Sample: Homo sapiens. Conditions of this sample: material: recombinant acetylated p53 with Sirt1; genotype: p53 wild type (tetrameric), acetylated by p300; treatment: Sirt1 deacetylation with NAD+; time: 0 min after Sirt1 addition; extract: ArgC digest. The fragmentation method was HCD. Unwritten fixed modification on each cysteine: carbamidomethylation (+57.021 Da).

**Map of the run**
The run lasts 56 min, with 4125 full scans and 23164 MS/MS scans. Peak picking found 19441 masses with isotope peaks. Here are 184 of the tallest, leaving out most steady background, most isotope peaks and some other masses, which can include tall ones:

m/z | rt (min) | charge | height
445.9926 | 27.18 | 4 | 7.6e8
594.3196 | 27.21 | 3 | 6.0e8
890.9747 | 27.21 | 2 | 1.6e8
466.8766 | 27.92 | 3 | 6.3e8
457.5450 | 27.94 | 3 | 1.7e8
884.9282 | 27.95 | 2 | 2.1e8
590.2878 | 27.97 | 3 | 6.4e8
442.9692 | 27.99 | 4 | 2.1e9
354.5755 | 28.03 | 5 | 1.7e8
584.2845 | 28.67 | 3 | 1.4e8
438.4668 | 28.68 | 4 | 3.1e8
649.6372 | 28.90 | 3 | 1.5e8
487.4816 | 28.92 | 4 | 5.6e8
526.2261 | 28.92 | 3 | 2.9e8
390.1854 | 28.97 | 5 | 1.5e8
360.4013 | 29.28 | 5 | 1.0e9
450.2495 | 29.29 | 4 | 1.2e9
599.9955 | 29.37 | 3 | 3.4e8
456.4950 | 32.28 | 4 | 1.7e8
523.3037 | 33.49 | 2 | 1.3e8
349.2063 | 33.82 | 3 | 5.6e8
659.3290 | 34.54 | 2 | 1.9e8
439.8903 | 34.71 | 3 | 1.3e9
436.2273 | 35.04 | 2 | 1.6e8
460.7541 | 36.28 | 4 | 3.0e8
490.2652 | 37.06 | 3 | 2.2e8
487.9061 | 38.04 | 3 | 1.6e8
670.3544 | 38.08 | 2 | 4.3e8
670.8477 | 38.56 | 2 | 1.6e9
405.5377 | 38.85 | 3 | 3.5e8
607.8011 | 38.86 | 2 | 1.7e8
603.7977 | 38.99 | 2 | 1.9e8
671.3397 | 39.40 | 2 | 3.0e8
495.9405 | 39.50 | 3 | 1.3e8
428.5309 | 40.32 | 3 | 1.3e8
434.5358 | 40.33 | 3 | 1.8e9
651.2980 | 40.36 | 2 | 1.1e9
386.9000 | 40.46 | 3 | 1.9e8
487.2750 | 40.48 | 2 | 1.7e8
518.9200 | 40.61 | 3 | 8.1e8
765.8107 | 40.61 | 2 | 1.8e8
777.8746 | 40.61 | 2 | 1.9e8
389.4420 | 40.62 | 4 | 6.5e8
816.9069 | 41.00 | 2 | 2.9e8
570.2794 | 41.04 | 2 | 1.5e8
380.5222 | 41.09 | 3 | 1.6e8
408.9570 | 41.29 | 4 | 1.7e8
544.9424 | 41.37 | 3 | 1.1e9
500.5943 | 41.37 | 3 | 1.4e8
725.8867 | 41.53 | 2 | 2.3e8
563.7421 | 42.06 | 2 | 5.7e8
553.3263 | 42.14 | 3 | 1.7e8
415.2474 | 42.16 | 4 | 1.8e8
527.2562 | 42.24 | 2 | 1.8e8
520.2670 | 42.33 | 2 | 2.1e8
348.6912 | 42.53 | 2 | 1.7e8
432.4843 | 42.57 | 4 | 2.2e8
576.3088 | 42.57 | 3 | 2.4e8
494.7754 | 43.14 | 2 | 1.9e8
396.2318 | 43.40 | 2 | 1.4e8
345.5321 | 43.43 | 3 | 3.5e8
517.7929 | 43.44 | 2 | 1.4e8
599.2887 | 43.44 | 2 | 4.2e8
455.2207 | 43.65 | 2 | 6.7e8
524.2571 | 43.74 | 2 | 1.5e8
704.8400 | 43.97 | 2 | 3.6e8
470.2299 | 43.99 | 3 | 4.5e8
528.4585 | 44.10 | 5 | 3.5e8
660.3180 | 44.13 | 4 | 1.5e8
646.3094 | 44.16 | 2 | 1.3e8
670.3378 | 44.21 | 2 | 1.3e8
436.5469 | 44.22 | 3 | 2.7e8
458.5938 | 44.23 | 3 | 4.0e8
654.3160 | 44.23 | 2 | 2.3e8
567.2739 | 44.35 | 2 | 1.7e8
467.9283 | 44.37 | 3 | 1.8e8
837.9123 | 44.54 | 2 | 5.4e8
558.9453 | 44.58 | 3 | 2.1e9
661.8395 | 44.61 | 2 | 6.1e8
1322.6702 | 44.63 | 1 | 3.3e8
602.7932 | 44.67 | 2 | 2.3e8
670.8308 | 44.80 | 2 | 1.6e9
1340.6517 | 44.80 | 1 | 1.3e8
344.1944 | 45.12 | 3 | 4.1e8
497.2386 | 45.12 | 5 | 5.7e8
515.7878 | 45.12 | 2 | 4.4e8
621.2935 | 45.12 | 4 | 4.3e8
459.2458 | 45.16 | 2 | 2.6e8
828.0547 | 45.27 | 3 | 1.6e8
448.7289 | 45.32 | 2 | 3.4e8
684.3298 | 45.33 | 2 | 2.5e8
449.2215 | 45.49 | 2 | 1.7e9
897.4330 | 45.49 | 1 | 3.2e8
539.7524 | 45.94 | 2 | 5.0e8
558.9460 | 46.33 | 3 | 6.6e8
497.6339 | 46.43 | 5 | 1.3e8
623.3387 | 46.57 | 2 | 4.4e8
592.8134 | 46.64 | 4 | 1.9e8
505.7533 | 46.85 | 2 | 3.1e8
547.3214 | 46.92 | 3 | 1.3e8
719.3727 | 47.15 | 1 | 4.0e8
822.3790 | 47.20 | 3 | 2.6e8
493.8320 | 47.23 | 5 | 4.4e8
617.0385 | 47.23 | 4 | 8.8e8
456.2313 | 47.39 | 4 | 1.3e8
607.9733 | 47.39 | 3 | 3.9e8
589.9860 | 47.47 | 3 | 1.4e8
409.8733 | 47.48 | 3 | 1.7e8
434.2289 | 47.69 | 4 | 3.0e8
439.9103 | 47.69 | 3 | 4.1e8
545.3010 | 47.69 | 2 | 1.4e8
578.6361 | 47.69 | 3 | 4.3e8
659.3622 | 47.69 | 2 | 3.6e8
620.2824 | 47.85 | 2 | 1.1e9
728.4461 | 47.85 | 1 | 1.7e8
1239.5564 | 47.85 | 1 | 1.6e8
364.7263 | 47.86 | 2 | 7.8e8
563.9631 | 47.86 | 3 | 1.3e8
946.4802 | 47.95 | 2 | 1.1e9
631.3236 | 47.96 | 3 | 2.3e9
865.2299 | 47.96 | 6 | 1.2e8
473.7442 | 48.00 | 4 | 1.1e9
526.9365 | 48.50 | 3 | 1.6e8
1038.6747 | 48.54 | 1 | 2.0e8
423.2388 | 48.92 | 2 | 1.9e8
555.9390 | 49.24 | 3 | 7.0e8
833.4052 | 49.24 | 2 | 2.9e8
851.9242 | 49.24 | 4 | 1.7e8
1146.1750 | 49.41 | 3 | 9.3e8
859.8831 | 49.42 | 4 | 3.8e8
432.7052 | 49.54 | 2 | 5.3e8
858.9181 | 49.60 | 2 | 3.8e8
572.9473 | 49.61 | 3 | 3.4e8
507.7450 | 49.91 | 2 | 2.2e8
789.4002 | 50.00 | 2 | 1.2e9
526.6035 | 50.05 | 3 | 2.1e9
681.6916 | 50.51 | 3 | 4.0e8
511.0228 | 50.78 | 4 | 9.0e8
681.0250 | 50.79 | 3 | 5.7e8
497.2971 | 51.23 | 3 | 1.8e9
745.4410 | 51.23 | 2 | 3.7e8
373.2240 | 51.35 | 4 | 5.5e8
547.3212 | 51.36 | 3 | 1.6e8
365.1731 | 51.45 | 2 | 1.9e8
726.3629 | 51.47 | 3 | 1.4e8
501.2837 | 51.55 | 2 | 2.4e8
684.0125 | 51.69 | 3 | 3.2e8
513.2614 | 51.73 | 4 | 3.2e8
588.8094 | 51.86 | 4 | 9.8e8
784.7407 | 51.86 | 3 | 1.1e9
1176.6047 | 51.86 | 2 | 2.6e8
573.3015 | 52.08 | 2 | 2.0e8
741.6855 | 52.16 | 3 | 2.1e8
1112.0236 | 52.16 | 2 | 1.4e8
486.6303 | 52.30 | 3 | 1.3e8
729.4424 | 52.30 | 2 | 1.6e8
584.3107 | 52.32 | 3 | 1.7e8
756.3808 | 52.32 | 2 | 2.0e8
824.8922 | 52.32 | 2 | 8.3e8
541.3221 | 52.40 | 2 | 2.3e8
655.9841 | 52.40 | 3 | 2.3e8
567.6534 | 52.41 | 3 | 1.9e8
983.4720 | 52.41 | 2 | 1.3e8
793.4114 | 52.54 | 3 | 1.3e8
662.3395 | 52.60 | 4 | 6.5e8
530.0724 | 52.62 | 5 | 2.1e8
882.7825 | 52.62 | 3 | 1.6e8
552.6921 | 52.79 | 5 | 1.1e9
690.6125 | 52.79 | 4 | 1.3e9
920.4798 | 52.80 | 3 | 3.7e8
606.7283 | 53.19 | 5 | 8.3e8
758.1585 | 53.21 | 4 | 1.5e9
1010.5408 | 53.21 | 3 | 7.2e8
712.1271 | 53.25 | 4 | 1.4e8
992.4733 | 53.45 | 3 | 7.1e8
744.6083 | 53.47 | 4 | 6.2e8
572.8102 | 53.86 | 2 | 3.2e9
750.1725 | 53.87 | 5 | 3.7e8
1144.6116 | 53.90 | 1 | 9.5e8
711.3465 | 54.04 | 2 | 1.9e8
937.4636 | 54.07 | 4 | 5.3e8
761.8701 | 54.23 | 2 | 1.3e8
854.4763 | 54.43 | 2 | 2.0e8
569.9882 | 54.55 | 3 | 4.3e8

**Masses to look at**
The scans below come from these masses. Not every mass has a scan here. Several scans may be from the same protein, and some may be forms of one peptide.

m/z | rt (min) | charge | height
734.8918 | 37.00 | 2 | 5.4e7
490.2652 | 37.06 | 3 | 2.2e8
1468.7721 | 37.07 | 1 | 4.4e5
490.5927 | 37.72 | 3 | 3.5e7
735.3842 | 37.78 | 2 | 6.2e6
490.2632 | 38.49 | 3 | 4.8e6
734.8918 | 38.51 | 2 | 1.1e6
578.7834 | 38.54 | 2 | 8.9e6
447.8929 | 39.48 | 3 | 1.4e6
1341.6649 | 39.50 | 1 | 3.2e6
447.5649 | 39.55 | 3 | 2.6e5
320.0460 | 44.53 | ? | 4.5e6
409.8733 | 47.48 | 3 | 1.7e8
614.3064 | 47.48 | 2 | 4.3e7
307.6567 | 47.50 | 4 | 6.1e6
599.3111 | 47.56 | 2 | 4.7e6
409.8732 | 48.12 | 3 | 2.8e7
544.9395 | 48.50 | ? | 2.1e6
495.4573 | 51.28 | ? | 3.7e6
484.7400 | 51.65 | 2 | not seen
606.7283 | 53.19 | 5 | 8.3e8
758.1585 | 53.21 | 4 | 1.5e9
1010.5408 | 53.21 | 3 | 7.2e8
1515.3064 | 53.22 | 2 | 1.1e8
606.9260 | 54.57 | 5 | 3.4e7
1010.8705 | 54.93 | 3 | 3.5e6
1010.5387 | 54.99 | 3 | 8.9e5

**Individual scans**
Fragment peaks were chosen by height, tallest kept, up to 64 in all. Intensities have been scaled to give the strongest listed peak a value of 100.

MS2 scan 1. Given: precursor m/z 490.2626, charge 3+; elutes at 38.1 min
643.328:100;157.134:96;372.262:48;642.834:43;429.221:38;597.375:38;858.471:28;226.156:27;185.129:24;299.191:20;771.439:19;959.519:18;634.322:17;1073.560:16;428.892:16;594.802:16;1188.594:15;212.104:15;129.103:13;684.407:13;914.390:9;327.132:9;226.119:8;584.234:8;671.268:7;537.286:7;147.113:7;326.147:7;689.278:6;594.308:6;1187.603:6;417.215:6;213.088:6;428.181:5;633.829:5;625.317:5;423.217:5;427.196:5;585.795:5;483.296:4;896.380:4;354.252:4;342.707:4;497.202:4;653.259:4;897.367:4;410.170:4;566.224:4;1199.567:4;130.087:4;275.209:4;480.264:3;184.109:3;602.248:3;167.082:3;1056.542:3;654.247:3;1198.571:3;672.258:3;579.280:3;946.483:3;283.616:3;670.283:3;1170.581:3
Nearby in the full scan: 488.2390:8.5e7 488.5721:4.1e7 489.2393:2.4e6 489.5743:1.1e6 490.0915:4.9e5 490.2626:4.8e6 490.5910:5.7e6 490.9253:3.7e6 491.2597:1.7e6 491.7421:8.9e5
Peak assignments: y1 +K 147.113, y2 +K 275.209, y3 +P 372.262, y5 +PQ 597.375, y5 2+ 299.191, y6 +S 684.407, y6 2+ 342.707, y7 +S 771.439, y8 +S 858.471, y9 +T 959.519, y9 2+ 480.264, y10 +N 1073.560, y10 2+ 537.286, y11 +N 1187.603, y11 2+ 594.308, y12 2+ +P 642.834, y12 3+ 428.892, b2 +AL 185.129, y1-H2O 129.103, y1-NH3 130.087, y3-H2O 354.252, y4-NH3 483.296, y10-NH3 1056.542, y11-NH3 1170.581, y11-NH3 2+ 585.795, y12-H2O 2+ 633.829, y12-NH3 2+ 634.322, a2 157.134, PN-CO internal 184.109, PN internal 212.104, PQ internal 226.119, PK internal 226.156, PNN internal 326.147, PNNT internal 427.196
Best match: ALPNNTSSSPQPKK (near certain, 99%)

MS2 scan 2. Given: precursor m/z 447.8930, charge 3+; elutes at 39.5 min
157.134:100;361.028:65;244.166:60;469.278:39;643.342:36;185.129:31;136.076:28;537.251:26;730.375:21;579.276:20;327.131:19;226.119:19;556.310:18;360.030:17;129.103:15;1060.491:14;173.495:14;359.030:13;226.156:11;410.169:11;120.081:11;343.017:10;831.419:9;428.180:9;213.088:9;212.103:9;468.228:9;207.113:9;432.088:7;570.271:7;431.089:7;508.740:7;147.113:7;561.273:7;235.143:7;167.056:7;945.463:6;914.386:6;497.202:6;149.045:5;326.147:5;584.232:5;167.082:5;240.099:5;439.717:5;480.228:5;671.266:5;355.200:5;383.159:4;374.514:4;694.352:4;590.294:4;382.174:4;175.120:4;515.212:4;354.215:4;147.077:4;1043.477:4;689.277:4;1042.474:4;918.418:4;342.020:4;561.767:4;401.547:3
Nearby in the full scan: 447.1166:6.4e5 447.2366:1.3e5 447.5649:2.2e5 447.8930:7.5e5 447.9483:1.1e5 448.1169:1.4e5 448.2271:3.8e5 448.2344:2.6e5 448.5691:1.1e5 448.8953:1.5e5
Against scan 1, the neutral mass is about 127.11 Da lighter. Recurring here: that scan's b2 and y1. Shifted by that mass, divided by the ion's charge: scan 1's y11 to 1060.491 (y10 here), y12 2+ to 579.276 (y11 2+ here).
Peak assignments: y1 +K 147.113, y2 +P 244.166, y4 +PQ 469.278, y4 2+ 235.143, y5 +S 556.310, y6 +S 643.342, y7 +S 730.375, y8 +T 831.419, y9 +N 945.463, y10 +N(deam) 1060.491, y11 2+ +P 579.276, b2 +AL 185.129, y1-H2O 129.103, y2-H2O 226.156, y3-H2O 354.215, y3-NH3 355.200, y10-H2O 1042.474, y11-H2O 2+ 570.271, a2 157.134, PN(deam) internal 213.088, PQ internal 226.119, PN(deam)N internal 327.131, PN(deam)NT internal 428.180, PN(deam)NTS internal 515.212, y10-H2O 13C 1043.477
Best match: ALPN(deam)NTSSSPQPK (very likely, 85%); ALPNN(deam)TSSSPQPK (long shot, 15%)
Positional isomers that this scan does not fully resolve.

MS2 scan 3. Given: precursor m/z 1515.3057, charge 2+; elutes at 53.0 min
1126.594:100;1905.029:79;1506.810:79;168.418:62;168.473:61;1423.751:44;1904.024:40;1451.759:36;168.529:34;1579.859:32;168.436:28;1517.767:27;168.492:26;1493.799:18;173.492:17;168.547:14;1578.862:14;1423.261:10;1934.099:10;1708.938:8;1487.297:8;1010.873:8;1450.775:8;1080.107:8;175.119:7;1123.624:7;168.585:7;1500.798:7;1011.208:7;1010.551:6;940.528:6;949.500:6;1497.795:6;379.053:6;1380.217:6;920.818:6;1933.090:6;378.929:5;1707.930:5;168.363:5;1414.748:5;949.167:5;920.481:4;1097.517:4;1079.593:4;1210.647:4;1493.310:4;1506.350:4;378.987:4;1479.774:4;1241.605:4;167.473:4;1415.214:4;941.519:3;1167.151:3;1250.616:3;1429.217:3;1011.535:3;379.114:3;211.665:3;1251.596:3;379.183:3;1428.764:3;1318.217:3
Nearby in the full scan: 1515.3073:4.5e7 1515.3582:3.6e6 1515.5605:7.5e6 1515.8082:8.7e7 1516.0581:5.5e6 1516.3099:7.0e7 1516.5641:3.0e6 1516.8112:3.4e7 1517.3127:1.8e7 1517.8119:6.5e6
Against scan 1, this peptide measures about 1560.83 Da heavier. Shifted by that mass, divided by the ion's charge: scan 1's y1 to 1707.930 (y14 here), y3 to 1933.090 (y16 here), y5 2+ to 1079.593 (y18 2+ here), y12 2+ to 1423.261 (y25 2+ here).
Peak assignments: y1 +R 175.119, y7 940.528, y9 +GE 1126.594, y10 +D 1241.605, y12 +PL 1451.759, y13 +K 1579.859, y14 +K 1707.930, y16 +PK 1933.090, y18 2+ +PQ 1079.593, y25 2+ 1423.261, y26 2+ +L 1479.774, b11 1097.517, b14 +PKK 1450.775, b15 +K 1578.862, b18 +PLD 1904.024, y25-NH3 2+ 1414.748, p-NH3 2+ 1506.810, y14 13C 1708.938, b18 13C 1905.029, y16 13C 1934.099
Best match: ALPNNTSSSPQPKKKPLDGEYFTLQIR (very likely, 90%)

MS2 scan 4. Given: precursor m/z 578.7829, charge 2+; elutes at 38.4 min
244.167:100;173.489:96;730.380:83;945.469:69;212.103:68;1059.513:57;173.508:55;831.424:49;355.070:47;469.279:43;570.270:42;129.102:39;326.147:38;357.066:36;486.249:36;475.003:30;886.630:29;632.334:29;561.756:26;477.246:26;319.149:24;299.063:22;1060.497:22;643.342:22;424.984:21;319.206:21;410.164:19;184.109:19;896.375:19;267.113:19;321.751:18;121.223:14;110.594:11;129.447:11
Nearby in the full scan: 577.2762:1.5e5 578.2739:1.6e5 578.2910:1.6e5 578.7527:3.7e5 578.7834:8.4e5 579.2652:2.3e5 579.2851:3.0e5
Against scan 2, the neutral mass is about 185.11 Da lighter. Shared peaks include that scan's y2, y4, y6, y7, y8 and y9.
Peak assignments: y2 +PK 244.167, y4 +PQ 469.279, y6 +SS 643.342, y7 +S 730.380, y8 +T 831.424, y9 +N 945.469, y10 +N 1059.513, b2 +PN 212.103, b3 +N 326.147, y1-H2O 129.102, b4-NH3 410.164, b9-NH3 896.375, a2 184.109, p-NH3 2+ 570.270
Best match: PNNTSSSPQPK (near certain, 99%)

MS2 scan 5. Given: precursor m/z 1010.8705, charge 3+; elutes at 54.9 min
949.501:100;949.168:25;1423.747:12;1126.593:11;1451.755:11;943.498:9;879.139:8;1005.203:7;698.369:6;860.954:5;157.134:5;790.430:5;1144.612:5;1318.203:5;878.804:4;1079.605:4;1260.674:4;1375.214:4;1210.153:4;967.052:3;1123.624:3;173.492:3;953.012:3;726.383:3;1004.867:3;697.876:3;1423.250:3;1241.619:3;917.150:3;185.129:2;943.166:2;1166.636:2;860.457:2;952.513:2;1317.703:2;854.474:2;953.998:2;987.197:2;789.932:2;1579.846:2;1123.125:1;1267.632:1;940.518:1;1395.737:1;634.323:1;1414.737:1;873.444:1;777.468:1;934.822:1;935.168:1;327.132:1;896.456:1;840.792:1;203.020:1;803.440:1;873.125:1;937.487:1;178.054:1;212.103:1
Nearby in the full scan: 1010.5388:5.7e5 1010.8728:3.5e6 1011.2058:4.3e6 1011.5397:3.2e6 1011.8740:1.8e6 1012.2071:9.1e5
Compared with scan 3, the neutral mass is about 0.99 Da heavier. Shared peaks include scan 3's y7, y9, y10 and y18 2+. Moved by the same mass, divided by the ion's charge: that scan's b14 to 1451.755, b15 to 1579.846, y25 2+ to 1423.747.
Peak assignments: y6 777.468, y7 +Y 940.518, y9 +GE 1126.593, y10 +D 1241.619, y14 2+ 854.474, y16 2+ +PK 967.052, y18 2+ +PQ 1079.605, y19 2+ +S 1123.125, y20 2+ +S 1166.636, y21 2+ +S 1210.153, y22 2+ +T 1260.674, y23 2+ +N 1317.703, y24 2+ +N(deam) 1375.214, y24 3+ 917.150, y25 2+ +P 1423.747, y25 3+ 949.501, y26 3+ +L 987.197, b2 +AL 185.129, b14 1451.755, b14 2+ 726.383, b15 +K 1579.846, b15 2+ 790.430, b18 2+ +PLD 953.012, y25-H2O 2+ 1414.737, a2 157.134, p-H2O 3+ 1004.867, p-NH3 3+ 1005.203, PN(deam)N internal 327.132, y19 2+ 13C 1123.624, y23 2+ 13C 1318.203
Best match: ALPN(deam)NTSSSPQPKKKPLDGEYFTLQIR (likely, 65%); ALPNN(deam)TSSSPQPKKKPLDGEYFTLQIR (long shot, 25%)
Positional isomers that this scan does not fully resolve.

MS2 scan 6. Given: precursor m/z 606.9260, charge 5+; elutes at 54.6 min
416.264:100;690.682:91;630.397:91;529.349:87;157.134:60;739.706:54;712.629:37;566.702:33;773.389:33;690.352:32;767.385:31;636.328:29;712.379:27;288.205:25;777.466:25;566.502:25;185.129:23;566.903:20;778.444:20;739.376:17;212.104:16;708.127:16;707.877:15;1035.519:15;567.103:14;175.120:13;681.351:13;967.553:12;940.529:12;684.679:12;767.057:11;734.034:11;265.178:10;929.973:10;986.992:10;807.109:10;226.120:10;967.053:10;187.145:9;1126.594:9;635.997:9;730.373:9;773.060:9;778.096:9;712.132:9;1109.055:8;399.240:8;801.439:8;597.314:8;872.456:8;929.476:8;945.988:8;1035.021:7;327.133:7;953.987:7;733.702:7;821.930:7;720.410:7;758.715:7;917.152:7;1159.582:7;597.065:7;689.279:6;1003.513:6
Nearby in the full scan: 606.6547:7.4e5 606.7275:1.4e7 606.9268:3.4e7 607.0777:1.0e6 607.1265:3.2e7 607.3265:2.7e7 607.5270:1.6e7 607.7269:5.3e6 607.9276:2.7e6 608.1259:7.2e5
Peak assignments: y1 +R 175.120, y2 +I 288.205, y3 +Q 416.264, y4 +L 529.349, y4 2+ 265.178, y5 +T 630.397, y6 +F 777.466, y7 +Y 940.529, y9 +GE 1126.594, y16 2+ 967.053, y20 3+ 778.096, y21 3+ +S 807.109, b2 +AL 185.129, y3-NH3 399.240, a2 157.134, y16 2+ 13C 967.553
Best match: ALPNNTSSSPQPKKKPLDGEYFTLQIR as its M+1 isotope (likely, 70%); ALPNN(deam)TSSSPQPKKKPLDGEYFTLQIR (long shot, 5%); ALPN(deam)NTSSSPQPKKKPLDGEYFTLQIR (long shot, 5%)

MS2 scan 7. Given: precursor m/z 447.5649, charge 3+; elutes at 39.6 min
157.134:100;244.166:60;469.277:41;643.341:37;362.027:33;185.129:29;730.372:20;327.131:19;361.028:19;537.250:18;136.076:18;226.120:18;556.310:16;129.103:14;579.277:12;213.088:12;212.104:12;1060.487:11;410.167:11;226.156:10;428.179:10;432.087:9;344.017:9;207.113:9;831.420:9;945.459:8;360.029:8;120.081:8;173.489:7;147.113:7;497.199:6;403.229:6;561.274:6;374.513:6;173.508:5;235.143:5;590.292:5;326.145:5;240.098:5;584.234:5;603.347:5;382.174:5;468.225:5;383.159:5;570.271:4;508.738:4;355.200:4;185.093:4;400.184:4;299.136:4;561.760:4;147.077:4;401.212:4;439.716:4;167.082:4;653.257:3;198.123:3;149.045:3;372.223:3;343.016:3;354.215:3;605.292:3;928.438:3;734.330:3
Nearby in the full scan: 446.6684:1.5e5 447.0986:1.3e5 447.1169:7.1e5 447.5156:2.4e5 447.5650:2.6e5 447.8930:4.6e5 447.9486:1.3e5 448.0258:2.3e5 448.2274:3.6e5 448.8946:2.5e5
Against scan 2, this peptide measures about 0.98 Da lighter. The peaks in common include scan 2's y2, y4, y4 2+, y5, y6, y7, y8 and y9.
Peak assignments: y1 +K 147.113, y2 +P 244.166, y3 +Q 372.223, y4 +P 469.277, y4 2+ 235.143, y5 +S 556.310, y6 +S 643.341, y7 +S 730.372, y8 +T 831.420, y9 +N 945.459, b2 +AL 185.129, y1-H2O 129.103, y2-H2O 226.156, y3-H2O 354.215, y3-NH3 355.200, y9-NH3 928.438, y11-NH3 2+ 570.271, a2 157.134, SP-H2O internal 167.082, SP internal 185.093, PQ-CO internal 198.123, PN internal 212.104, PQ internal 226.120, PNN internal 326.145, SSPQ internal 400.184
Best match: ALPNNTSSSPQPK (near certain, 99%)

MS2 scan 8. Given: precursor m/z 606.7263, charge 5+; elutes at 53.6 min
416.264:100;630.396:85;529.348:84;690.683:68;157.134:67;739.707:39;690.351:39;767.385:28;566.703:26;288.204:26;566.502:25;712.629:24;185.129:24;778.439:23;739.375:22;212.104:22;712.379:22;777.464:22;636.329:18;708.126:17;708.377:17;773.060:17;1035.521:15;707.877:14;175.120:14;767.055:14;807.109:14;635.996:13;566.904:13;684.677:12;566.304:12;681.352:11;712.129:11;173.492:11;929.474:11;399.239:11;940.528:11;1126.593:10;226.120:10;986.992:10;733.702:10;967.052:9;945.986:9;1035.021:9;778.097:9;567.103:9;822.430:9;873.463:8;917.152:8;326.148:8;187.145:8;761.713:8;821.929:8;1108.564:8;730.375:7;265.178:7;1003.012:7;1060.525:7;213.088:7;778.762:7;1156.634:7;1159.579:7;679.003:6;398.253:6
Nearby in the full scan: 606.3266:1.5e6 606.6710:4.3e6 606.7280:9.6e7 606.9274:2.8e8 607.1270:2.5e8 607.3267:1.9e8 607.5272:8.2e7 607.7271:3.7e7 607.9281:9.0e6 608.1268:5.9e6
Same neutral mass as scan 3, in a different charge state. Shared peaks include that scan's y1, y7 and y9.
Peak assignments: y1 +R 175.120, y2 +I 288.204, y3 +Q 416.264, y4 +L 529.348, y4 2+ 265.178, y5 +T 630.396, y6 +F 777.464, y7 +Y 940.528, y9 +GE 1126.593, y16 2+ 967.052, y20 3+ 778.097, y21 3+ +S 807.109, b2 +AL 185.129, y3-H2O 398.253, y3-NH3 399.239, a2 157.134, PN internal 212.104, PQ internal 226.120, PNN internal 326.148
Best match: ALPNNTSSSPQPKKKPLDGEYFTLQIR (very likely, 90%)

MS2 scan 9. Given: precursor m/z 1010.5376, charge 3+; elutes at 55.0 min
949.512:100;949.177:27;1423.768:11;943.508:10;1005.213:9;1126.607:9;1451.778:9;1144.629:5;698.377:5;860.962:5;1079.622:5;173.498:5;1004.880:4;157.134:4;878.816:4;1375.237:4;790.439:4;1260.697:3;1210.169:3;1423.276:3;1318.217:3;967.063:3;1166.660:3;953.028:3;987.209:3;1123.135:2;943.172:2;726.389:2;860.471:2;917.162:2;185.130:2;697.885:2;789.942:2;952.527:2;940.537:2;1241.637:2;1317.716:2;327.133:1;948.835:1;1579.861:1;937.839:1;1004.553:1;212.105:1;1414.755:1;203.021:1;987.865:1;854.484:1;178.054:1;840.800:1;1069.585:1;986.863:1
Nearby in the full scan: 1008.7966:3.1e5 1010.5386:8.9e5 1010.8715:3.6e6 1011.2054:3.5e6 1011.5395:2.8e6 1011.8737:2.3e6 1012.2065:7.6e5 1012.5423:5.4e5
Same neutral mass as scan 8, in a different charge state. Shared peaks include that scan's b2, y7, y9 and y16 2+.
Peak assignments: y7 940.537, y8 +E 1069.585, y9 +G 1126.607, y10 +D 1241.637, y12 +PL 1451.778, y12 2+ 726.389, y13 +K 1579.861, y13 2+ 790.439, y14 2+ +K 854.484, y16 2+ +PK 967.063, y18 2+ +PQ 1079.622, y19 2+ +S 1123.135, y20 2+ +S 1166.660, y21 2+ +S 1210.169, y22 2+ +T 1260.697, y23 2+ +N 1317.716, y25 2+ +PN 1423.276, y25 3+ 949.177, b2 +AL 185.130, b15 2+ 789.942, b18 2+ +PLD 952.527, y25-NH3 2+ 1414.755, a2 157.134, p-H2O 3+ 1004.553, p-NH3 3+ 1004.880, b18 2+ 13C 953.028, p-NH3 3+ 13C 1005.213, y23 2+ 13C 1318.217
Best match: ALPNNTSSSPQPKKKPLDGEYFTLQIR (near certain, 99%)

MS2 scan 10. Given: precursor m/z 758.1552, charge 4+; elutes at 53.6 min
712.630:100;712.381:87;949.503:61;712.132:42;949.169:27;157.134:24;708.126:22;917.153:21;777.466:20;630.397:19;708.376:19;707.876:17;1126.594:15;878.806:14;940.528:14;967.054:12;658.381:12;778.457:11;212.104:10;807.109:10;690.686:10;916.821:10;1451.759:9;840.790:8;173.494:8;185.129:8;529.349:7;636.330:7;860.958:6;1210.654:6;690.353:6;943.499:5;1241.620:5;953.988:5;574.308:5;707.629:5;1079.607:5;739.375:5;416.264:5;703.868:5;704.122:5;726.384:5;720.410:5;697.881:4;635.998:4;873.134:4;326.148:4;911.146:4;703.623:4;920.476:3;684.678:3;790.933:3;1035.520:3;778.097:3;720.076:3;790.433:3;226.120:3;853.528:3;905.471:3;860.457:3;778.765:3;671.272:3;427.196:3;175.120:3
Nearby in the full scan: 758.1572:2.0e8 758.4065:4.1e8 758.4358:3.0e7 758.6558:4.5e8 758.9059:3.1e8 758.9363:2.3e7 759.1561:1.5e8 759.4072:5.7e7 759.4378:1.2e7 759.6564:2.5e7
Same neutral mass as scan 9, in a different charge state. The peaks in common include scan 9's y9, y10, y12, y12 2+, y13 2+, y16 2+, y18 2+ and y25 3+.
Peak assignments: y1 +R 175.120, y3 +QI 416.264, y4 +L 529.349, y5 +T 630.397, y6 +F 777.466, y7 +Y 940.528, y9 +GE 1126.594, y10 +D 1241.620, y12 +PL 1451.759, y12 2+ 726.384, y13 2+ +K 790.433, y16 2+ +PKK 967.054, y18 2+ +PQ 1079.607, y18 3+ 720.076, y20 3+ +SS 778.097, y21 3+ +S 807.109, y22 3+ +T 840.790, y23 3+ +N 878.806, y24 3+ +N 916.821, y25 3+ +P 949.169, y25 4+ 712.132, b2 +AL 185.129, a2 157.134, PNN internal 326.148, PNNT internal 427.196, y25 4+ 13C 712.381, y25 4+ 13C2 712.630, y18 3+ 13C 720.410, y13 2+ 13C 790.933, y24 3+ 13C 917.153, y25 3+ 13C 949.503
Best match: ALPNNTSSSPQPKKKPLDGEYFTLQIR (near certain, 99%)

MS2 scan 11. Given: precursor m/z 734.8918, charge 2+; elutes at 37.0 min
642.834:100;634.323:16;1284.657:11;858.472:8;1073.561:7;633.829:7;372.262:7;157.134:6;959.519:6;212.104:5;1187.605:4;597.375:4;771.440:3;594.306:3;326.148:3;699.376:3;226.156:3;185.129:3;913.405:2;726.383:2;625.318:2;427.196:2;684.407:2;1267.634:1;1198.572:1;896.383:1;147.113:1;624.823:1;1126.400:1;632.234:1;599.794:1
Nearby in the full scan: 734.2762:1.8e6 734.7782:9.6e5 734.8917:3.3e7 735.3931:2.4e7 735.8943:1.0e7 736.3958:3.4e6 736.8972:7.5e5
Same neutral mass as scan 1, in a different charge state. Recurring here: that scan's y6, y7, y8, y9, y10, y11, y11 2+ and y12 2+.
Peak assignments: y1 +K 147.113, y3 +PK 372.262, y5 +PQ 597.375, y6 +S 684.407, y7 +S 771.440, y8 +S 858.472, y9 +T 959.519, y10 +N 1073.561, y11 +N 1187.605, y11 2+ 594.306, y12 +P 1284.657, y12 2+ 642.834, y13 2+ +L 699.376, b2 +AL 185.129, y12-NH3 1267.634, y12-H2O 2+ 633.829, y12-NH3 2+ 634.323, a2 157.134, p-NH3 2+ 726.383, PN internal 212.104, PK internal 226.156, PNN internal 326.148, PNNT internal 427.196
Best match: ALPNNTSSSPQPKK (near certain, 99%)

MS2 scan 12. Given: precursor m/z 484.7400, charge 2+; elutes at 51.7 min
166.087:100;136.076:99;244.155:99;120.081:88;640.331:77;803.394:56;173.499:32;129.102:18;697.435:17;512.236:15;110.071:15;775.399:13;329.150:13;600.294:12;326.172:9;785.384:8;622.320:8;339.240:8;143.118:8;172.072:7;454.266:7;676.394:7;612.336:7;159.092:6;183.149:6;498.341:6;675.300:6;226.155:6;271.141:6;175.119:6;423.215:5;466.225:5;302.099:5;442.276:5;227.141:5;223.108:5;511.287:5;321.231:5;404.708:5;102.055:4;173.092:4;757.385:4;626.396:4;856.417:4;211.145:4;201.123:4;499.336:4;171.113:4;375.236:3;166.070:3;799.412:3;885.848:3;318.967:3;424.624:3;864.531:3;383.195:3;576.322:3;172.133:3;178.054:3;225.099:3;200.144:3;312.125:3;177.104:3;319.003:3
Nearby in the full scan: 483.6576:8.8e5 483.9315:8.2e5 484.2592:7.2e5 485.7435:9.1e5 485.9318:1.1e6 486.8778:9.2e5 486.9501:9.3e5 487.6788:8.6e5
Peak assignments: y1 +F 166.087, y2 +Y 329.150, b2 +KP 226.155, b3 +L 339.240, b4 +D 454.266, b5 +G 511.287, b6 +E 640.331, b7 +Y 803.394, b3-H2O 321.231, b6-H2O 622.320, b7-H2O 785.384, a6 612.336, a7 775.399, PL-CO internal 183.149, PL internal 211.145, DGE internal 302.099, PLD internal 326.172, PLDG internal 383.195, PLDGE internal 512.236, PLDGEY internal 675.300, E immonium 102.055, F immonium 120.081, Y immonium 136.076
Best match: KPLDGEYF (near certain, 99%)

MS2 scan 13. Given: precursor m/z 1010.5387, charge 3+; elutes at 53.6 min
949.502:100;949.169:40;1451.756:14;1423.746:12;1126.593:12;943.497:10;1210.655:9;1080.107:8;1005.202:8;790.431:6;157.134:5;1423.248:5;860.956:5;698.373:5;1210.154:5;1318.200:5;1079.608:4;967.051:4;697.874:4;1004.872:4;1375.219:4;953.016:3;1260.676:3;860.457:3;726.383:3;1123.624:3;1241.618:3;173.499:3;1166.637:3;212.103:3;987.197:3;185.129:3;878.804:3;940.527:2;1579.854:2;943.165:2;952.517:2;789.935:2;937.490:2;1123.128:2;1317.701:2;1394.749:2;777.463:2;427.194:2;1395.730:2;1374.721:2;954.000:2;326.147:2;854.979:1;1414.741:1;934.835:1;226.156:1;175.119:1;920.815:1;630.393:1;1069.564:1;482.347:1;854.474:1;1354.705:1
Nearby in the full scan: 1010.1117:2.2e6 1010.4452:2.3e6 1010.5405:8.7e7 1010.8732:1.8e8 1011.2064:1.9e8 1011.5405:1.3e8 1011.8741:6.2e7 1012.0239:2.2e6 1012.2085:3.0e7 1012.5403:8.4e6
Same neutral mass as scan 8, at another charge and at about the same time. Shared peaks include that scan's b2, y1, y5, y6, y7, y9 and y16 2+.
Peak assignments: y1 +R 175.119, y5 630.393, y6 +F 777.463, y7 +Y 940.527, y8 +E 1069.564, y9 +G 1126.593, y10 +D 1241.618, y11 +L 1354.705, y12 +P 1451.756, y12 2+ 726.383, y13 +K 1579.854, y13 2+ 790.431, y14 2+ +K 854.474, y16 2+ +PK 967.051, y18 2+ +PQ 1079.608, y19 2+ +S 1123.128, y20 2+ +S 1166.637, y21 2+ +S 1210.154, y22 2+ +T 1260.676, y23 2+ +N 1317.701, y24 2+ +N 1374.721, y25 2+ +P 1423.248, y25 3+ 949.169, b2 +AL 185.129, b15 2+ 789.935, b18 2+ +PLD 952.517, y25-NH3 2+ 1414.741, a2 157.134, p-NH3 3+ 1004.872, PNN internal 326.147, PNNT internal 427.194, PKKK internal 482.347, y14 2+ 13C 854.979, y25 3+ 13C 949.502, b18 2+ 13C 953.016, p-NH3 3+ 13C 1005.202, y18 2+ 13C 1080.107, y19 2+ 13C 1123.624, y21 2+ 13C 1210.655, y23 2+ 13C 1318.200, y24 2+ 13C 1375.219, y25 2+ 13C 1423.746
Best match: ALPNNTSSSPQPKKKPLDGEYFTLQIR (near certain, 99%)

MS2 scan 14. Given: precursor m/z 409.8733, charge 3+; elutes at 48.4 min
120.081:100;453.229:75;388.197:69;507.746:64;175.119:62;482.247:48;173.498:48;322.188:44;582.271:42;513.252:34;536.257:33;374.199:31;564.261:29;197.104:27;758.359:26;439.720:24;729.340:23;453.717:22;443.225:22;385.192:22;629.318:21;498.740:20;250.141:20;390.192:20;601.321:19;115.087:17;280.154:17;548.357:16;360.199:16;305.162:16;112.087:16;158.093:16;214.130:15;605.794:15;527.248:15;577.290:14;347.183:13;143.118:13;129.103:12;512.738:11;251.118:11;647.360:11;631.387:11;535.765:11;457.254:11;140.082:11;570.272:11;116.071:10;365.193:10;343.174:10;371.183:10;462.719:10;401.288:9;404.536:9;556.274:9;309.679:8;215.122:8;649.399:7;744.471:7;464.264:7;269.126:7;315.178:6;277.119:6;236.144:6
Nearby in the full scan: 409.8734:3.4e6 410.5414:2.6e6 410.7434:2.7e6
Peak assignments: y1 +R 175.119, y2 +F 322.188, y3 +M 453.229, y4 +E 582.271, y5 +F 729.340, y6 2+ +R 443.225, y7 2+ +E 507.746, b2 +GR 214.130, b3 +E 343.174, b4 2+ +R 250.141, b6 2+ +FE 388.197, b7 2+ +M 453.717, b8 2+ +F 527.248, y1-NH3 158.093, y2-NH3 305.162, y4-H2O 564.261, y7-H2O 2+ 498.740, b2-NH3 197.104, b4-NH3 482.247, b5-NH3 629.318, b6-NH3 758.359, a3 315.178, FE internal 277.119, R-NH3 immonium 112.087, F immonium 120.081
Best match: GRERFEMFR (near certain, 99%)

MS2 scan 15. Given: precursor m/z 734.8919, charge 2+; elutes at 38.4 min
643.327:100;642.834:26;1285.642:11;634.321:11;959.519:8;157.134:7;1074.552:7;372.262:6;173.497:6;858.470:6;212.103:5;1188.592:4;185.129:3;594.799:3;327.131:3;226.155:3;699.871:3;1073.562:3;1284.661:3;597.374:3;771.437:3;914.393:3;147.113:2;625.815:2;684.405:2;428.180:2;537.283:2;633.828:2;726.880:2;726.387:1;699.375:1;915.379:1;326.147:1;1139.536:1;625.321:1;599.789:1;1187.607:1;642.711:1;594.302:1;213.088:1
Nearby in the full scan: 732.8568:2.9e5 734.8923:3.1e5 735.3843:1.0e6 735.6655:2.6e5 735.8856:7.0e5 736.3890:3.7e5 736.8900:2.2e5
Same precursor as scan 11. Recurring here: scan 11's y8, y9, y10, y11, y11 2+, y12, y12 2+ and y13 2+.
Peak assignments: y1 +K 147.113, y3 +PK 372.262, y5 +PQ 597.374, y6 +S 684.405, y7 +S 771.437, y8 +S 858.470, y9 +T 959.519, y10 +N 1073.562, y10 2+ 537.283, y11 +N 1187.607, y11 2+ 594.302, y12 +P 1284.661, y12 2+ 642.834, y13 2+ +L 699.375, b2 +AL 185.129, y12-H2O 2+ 633.828, y12-NH3 2+ 634.321, a2 157.134, p-NH3 2+ 726.387, PNN internal 326.147
Best match: ALPNNTSSSPQPKK (near certain, 99%)

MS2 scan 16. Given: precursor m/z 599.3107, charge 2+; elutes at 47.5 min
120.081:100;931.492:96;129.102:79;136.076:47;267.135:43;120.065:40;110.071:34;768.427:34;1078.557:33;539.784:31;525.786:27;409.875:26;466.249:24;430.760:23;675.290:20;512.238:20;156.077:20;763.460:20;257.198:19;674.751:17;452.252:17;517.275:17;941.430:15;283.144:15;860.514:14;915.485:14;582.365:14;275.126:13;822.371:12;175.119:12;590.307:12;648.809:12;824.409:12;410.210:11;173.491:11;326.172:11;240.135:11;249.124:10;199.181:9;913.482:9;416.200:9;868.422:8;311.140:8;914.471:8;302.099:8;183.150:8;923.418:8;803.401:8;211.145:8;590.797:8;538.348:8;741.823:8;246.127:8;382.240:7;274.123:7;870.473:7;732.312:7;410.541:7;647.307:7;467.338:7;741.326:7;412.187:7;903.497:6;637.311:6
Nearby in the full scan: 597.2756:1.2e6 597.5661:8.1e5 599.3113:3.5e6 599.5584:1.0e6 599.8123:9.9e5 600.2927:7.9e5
Peak assignments: y1 +T 120.065, y2 +F 267.135, y8 941.430, b2 +KK 257.198, b4 +PL 467.338, b5 +D 582.365, b7 +GE 768.427, b8 +Y 931.492, b8 2+ 466.249, b9 +F 1078.557, b9 2+ 539.784, y2-H2O 249.124, y3-H2O 412.187, y8-H2O 923.418, b8-H2O 913.482, b8-NH3 914.471, a8 903.497, p-H2O 2+ 590.307, p-NH3 2+ 590.797, PL-CO internal 183.150, PL internal 211.145, YF-CO internal 283.144, DGE internal 302.099, YF internal 311.140, PLD internal 326.172, PLDGE internal 512.238, F immonium 120.081, Y immonium 136.076
Best match: KKPLDGEYFT (near certain, 99%)

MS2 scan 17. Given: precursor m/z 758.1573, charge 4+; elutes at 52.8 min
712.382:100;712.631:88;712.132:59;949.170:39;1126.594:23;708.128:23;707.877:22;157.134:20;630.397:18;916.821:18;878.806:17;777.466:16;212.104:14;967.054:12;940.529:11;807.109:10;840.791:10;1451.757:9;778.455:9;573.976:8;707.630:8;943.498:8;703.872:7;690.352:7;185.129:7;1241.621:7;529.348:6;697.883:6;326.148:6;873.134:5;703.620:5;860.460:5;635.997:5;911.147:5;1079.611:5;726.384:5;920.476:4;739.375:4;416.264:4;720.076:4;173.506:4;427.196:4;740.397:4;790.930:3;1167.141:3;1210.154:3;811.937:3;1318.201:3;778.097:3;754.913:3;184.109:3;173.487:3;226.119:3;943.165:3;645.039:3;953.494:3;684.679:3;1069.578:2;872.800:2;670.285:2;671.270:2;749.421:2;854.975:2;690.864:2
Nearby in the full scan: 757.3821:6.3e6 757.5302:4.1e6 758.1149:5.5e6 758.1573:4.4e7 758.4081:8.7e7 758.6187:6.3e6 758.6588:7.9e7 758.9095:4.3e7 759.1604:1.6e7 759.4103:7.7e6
Same neutral mass as scan 3, in a different charge state and at about the same time. The peaks in common include scan 3's y7, y9, y10, y12 and y18 2+.
Peak assignments: y3 +QIR 416.264, y4 +L 529.348, y5 +T 630.397, y6 +F 777.466, y7 +Y 940.529, y8 +E 1069.578, y9 +G 1126.594, y10 +D 1241.621, y12 +PL 1451.757, y12 2+ 726.384, y16 2+ 967.054, y16 3+ 645.039, y18 2+ +PQ 1079.611, y18 3+ 720.076, y20 3+ +SS 778.097, y21 2+ +S 1210.154, y21 3+ 807.109, y22 3+ +T 840.791, y23 3+ +N 878.806, y24 3+ +N 916.821, y25 3+ +P 949.170, y25 4+ 712.132, y26 4+ +L 740.397, b2 +AL 185.129, a2 157.134, PNN internal 326.148, PNNT internal 427.196, y25 4+ 13C 712.382, y25 4+ 13C2 712.631
Best match: ALPNNTSSSPQPKKKPLDGEYFTLQIR (near certain, 99%)

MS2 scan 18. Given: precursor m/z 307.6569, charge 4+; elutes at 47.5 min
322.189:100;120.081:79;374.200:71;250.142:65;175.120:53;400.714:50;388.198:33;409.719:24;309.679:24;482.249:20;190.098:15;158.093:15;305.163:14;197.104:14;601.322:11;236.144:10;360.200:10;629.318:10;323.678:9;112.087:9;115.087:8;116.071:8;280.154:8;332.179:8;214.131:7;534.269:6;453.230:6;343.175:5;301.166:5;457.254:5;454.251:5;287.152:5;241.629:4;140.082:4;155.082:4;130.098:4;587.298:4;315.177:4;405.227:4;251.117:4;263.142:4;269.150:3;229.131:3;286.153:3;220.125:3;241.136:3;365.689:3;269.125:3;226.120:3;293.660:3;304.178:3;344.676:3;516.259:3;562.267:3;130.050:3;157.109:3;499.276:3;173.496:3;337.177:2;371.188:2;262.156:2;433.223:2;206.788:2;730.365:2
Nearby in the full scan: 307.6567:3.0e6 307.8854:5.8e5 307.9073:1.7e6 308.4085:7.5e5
Same neutral mass as scan 14, at another charge. The peaks in common include that scan's b2, b3, b4 2+, b6 2+, y1, y2 and y3.
Peak assignments: y1 +R 175.120, y2 +F 322.189, y3 +M 453.230, b2 +GR 214.131, b3 +E 343.175, b4 +R 499.276, b4 2+ 250.142, b5 2+ +F 323.678, b6 2+ +E 388.198, y1-H2O 157.109, y1-NH3 158.093, y2-H2O 304.178, y2-NH3 305.163, b2-NH3 197.104, b4-NH3 482.249, b4-H2O 2+ 241.136, b4-NH3 2+ 241.629, b5-NH3 629.318, a3 315.177, RE internal 286.153, ERF internal 433.223, ERFE internal 562.267, R-NH3 immonium 112.087, F immonium 120.081
Best match: GRERFEMFR (near certain, 99%)

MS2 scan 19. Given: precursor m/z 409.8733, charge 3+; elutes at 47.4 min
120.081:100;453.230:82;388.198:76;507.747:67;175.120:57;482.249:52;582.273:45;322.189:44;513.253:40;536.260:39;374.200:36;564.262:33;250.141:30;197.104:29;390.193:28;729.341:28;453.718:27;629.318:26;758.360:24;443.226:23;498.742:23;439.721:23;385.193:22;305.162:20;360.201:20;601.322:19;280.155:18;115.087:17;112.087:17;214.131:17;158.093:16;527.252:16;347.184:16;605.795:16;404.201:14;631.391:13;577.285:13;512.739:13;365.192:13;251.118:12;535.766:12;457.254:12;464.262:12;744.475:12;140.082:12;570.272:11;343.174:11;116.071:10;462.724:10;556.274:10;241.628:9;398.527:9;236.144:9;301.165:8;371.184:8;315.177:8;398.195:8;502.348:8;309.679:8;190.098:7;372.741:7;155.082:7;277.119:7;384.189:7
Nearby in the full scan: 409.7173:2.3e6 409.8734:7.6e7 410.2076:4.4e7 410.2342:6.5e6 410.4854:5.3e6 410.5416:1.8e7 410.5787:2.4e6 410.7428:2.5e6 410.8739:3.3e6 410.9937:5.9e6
The same precursor as scan 14. The peaks in common include that scan's b8 2+, y1, y2, y3, y4, y5, y6 2+ and y7 2+.
Peak assignments: y1 +R 175.120, y2 +F 322.189, y3 +M 453.230, y4 +E 582.273, y5 +F 729.341, y6 2+ +R 443.226, y7 2+ +E 507.747, b2 +GR 214.131, b3 +E 343.174, b4 2+ +R 250.141, b6 2+ +FE 388.198, b7 2+ +M 453.718, b8 2+ +F 527.252, y1-NH3 158.093, y2-NH3 305.162, y4-H2O 564.262, y7-H2O 2+ 498.742, y8-NH3 2+ 577.285, b2-NH3 197.104, b4-NH3 482.249, b4-NH3 2+ 241.628, b5-NH3 629.318, b6-NH3 758.360, a3 315.177, p-NH3 3+ 404.201, FE internal 277.119, R-NH3 immonium 112.087, F immonium 120.081
Best match: GRERFEMFR (near certain, 99%)

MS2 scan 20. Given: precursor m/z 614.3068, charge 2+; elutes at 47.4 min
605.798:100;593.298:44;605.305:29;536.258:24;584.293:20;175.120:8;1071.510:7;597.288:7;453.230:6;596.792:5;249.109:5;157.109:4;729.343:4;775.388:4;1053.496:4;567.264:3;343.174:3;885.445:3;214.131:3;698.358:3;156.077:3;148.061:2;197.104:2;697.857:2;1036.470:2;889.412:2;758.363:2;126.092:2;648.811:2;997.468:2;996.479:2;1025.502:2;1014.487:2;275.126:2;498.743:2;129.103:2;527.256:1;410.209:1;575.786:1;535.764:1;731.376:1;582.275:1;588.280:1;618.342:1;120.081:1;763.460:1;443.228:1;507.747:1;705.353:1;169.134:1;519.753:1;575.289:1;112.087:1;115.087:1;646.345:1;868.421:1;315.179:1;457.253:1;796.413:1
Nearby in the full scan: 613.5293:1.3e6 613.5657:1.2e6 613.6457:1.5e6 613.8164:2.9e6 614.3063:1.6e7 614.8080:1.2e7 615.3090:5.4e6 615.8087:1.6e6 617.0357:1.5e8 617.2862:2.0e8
Same neutral mass as scan 18, at another charge and at about the same time. The peaks in common include scan 18's b2, b3, y1 and y3.
Peak assignments: y1 +R 175.120, y3 +MF 453.230, y4 +E 582.275, y5 +F 729.343, y6 +R 885.445, y6 2+ 443.228, y7 +E 1014.487, y7 2+ 507.747, b2 +GR 214.131, b3 +E 343.174, b5 +RF 646.345, b6 +E 775.388, b8 +MF 1053.496, b8 2+ 527.256, y1-H2O 157.109, y6-NH3 868.421, y7-H2O 996.479, y7-NH3 997.468, y7-H2O 2+ 498.743, b2-NH3 197.104, b6-NH3 758.363, b8-NH3 1036.470, a3 315.179, a8 1025.502, p-H2O 2+ 605.305, p-NH3 2+ 605.798, R-NH3 immonium 112.087, F immonium 120.081
Best match: GRERFEMFR (near certain, 99%)

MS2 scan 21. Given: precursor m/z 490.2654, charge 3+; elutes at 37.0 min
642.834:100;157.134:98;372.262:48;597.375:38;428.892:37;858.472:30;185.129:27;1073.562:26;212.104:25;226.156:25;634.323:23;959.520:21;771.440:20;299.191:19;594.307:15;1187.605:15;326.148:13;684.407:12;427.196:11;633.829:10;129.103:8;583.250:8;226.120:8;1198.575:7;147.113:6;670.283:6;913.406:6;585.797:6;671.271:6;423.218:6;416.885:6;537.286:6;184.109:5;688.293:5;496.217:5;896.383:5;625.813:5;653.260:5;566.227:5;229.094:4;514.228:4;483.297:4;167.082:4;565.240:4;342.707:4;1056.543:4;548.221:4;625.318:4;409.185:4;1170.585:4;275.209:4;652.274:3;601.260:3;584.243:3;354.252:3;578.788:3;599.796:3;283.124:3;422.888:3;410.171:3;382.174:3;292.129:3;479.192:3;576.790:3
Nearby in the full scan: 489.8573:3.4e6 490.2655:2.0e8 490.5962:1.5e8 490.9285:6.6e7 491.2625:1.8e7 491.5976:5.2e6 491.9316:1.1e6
The same neutral mass as scan 15, in a different charge state. The peaks in common include that scan's y7, y8, y9, y10, y10 2+, y11, y11 2+ and y12 2+.
Peak assignments: y1 +K 147.113, y2 +K 275.209, y3 +P 372.262, y5 +PQ 597.375, y5 2+ 299.191, y6 +S 684.407, y6 2+ 342.707, y7 +S 771.440, y8 +S 858.472, y9 +T 959.520, y10 +N 1073.562, y10 2+ 537.286, y11 +N 1187.605, y11 2+ 594.307, y12 2+ +P 642.834, y12 3+ 428.892, b2 +AL 185.129, y1-H2O 129.103, y3-H2O 354.252, y4-NH3 483.297, y10-NH3 1056.543, y11-NH3 1170.585, y11-NH3 2+ 585.797, y12-H2O 2+ 633.829, y12-NH3 2+ 634.323, a2 157.134, PN-CO internal 184.109, PN internal 212.104, PQ internal 226.120, PK internal 226.156, NN internal 229.094, PNN internal 326.148, PNNT internal 427.196, PNNTS internal 514.228, PNNTSS internal 601.260
Best match: ALPNNTSSSPQPKK (near certain, 99%)

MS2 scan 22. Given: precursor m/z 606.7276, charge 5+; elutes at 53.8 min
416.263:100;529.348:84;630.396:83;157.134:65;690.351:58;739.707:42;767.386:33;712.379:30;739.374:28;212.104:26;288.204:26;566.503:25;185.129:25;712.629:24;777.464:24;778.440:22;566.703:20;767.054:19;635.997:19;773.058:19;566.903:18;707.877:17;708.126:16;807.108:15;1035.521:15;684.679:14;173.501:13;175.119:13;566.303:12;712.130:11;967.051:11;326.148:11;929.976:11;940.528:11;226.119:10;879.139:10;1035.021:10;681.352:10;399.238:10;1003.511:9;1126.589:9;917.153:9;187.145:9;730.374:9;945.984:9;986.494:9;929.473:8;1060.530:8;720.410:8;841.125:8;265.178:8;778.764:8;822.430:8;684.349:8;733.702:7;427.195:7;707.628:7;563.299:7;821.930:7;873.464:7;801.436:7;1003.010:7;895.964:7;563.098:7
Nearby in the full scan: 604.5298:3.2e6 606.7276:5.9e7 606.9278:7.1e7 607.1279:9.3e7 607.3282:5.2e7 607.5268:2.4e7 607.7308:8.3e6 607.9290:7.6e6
Same neutral mass as scan 17, in a different charge state. The peaks in common include that scan's y3, y4, y5, y6, y7, y9, y16 2+ and y21 3+.
Peak assignments: y1 +R 175.119, y2 +I 288.204, y3 +Q 416.263, y4 +L 529.348, y4 2+ 265.178, y5 +T 630.396, y6 +F 777.464, y7 +Y 940.528, y9 +GE 1126.589, y16 2+ 967.051, y21 3+ 807.108, b2 +AL 185.129, y3-NH3 399.238, a2 157.134, PN internal 212.104, PQ internal 226.119, PNN internal 326.148, PNNT internal 427.195
Best match: ALPNNTSSSPQPKKKPLDGEYFTLQIR (very likely, 90%)

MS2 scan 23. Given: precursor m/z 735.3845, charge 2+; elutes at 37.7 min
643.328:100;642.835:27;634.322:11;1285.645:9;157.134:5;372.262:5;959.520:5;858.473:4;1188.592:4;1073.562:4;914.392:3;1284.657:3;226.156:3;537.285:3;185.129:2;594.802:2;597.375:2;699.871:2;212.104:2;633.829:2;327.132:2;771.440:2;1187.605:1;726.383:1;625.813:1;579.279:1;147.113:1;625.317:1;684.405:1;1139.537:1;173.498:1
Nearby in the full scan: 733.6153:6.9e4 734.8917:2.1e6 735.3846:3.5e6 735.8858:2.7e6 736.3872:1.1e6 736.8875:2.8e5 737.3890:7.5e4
Against scan 21, this peptide measures about 0.98 Da heavier. Shared peaks include scan 21's y3, y5, y6, y7, y8, y9, y10 and y10 2+. Moved by the same mass, divided by the ion's charge: scan 21's y11 to 1188.592, y11 2+ to 594.802, y12 2+ to 643.328.
Peak assignments: y1 +K 147.113, y3 +PK 372.262, y5 +PQ 597.375, y6 +S 684.405, y7 +S 771.440, y8 +S 858.473, y9 +T 959.520, y10 +N 1073.562, y10 2+ 537.285, y11 +N(deam) 1188.592, y11 2+ 594.802, y12 +P 1285.645, y12 2+ 643.328, y13 2+ +L 699.871, b2 +AL 185.129, y12-H2O 2+ 634.322, a2 157.134, p-H2O 2+ 726.383, PK internal 226.156, PN(deam)N internal 327.132
Best match: ALPN(deam)NTSSSPQPKK (near certain, 98%)

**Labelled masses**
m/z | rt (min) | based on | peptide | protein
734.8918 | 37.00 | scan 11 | ALPNNTSSSPQPKK | TP53
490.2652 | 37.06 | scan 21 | ALPNNTSSSPQPKK | TP53
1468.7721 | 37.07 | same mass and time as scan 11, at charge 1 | ALPNNTSSSPQPKK | TP53
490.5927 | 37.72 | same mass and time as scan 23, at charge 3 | ALPN(deam)NTSSSPQPKK | TP53
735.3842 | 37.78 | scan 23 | ALPN(deam)NTSSSPQPKK | TP53
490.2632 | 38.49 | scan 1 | ALPNNTSSSPQPKK | TP53
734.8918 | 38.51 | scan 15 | ALPNNTSSSPQPKK | TP53
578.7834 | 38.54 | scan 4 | PNNTSSSPQPK | TP53
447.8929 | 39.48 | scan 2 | ALPN(deam)NTSSSPQPK (site uncertain) | TP53
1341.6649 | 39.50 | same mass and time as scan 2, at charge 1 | ALPN(deam)NTSSSPQPK (site uncertain) | TP53
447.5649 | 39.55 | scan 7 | ALPNNTSSSPQPK | TP53
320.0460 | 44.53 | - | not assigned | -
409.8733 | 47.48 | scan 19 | GRERFEMFR | TP53
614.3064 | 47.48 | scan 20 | GRERFEMFR | TP53
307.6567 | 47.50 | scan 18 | GRERFEMFR | TP53
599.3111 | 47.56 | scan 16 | KKPLDGEYFT | TP53
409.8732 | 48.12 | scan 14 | GRERFEMFR | TP53
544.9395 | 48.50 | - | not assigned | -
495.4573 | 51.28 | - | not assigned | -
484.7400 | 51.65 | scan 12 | KPLDGEYF | TP53
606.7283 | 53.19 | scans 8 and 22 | ALPNNTSSSPQPKKKPLDGEYFTLQIR | TP53
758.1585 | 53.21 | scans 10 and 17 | ALPNNTSSSPQPKKKPLDGEYFTLQIR | TP53
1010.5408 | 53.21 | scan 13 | ALPNNTSSSPQPKKKPLDGEYFTLQIR | TP53
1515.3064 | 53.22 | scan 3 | ALPNNTSSSPQPKKKPLDGEYFTLQIR | TP53
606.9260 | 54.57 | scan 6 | ALPNNTSSSPQPKKKPLDGEYFTLQIR as its M+1 isotope (modification uncertain) | TP53
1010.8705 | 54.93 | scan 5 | ALPN(deam)NTSSSPQPKKKPLDGEYFTLQIR (site uncertain) | TP53
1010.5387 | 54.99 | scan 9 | ALPNNTSSSPQPKKKPLDGEYFTLQIR | TP53

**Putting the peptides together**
- Scans 1, 2, 3, 4, 5, 6, 7, 8, 9, 10, 11, 12, 13, 14, 15, 16, 17, 18, 19, 20, 21, 22 and 23: 7 peptides of Cellular tumor antigen p53 (TP53, P04637). These scans cover residues 307-342 of its 393 residues.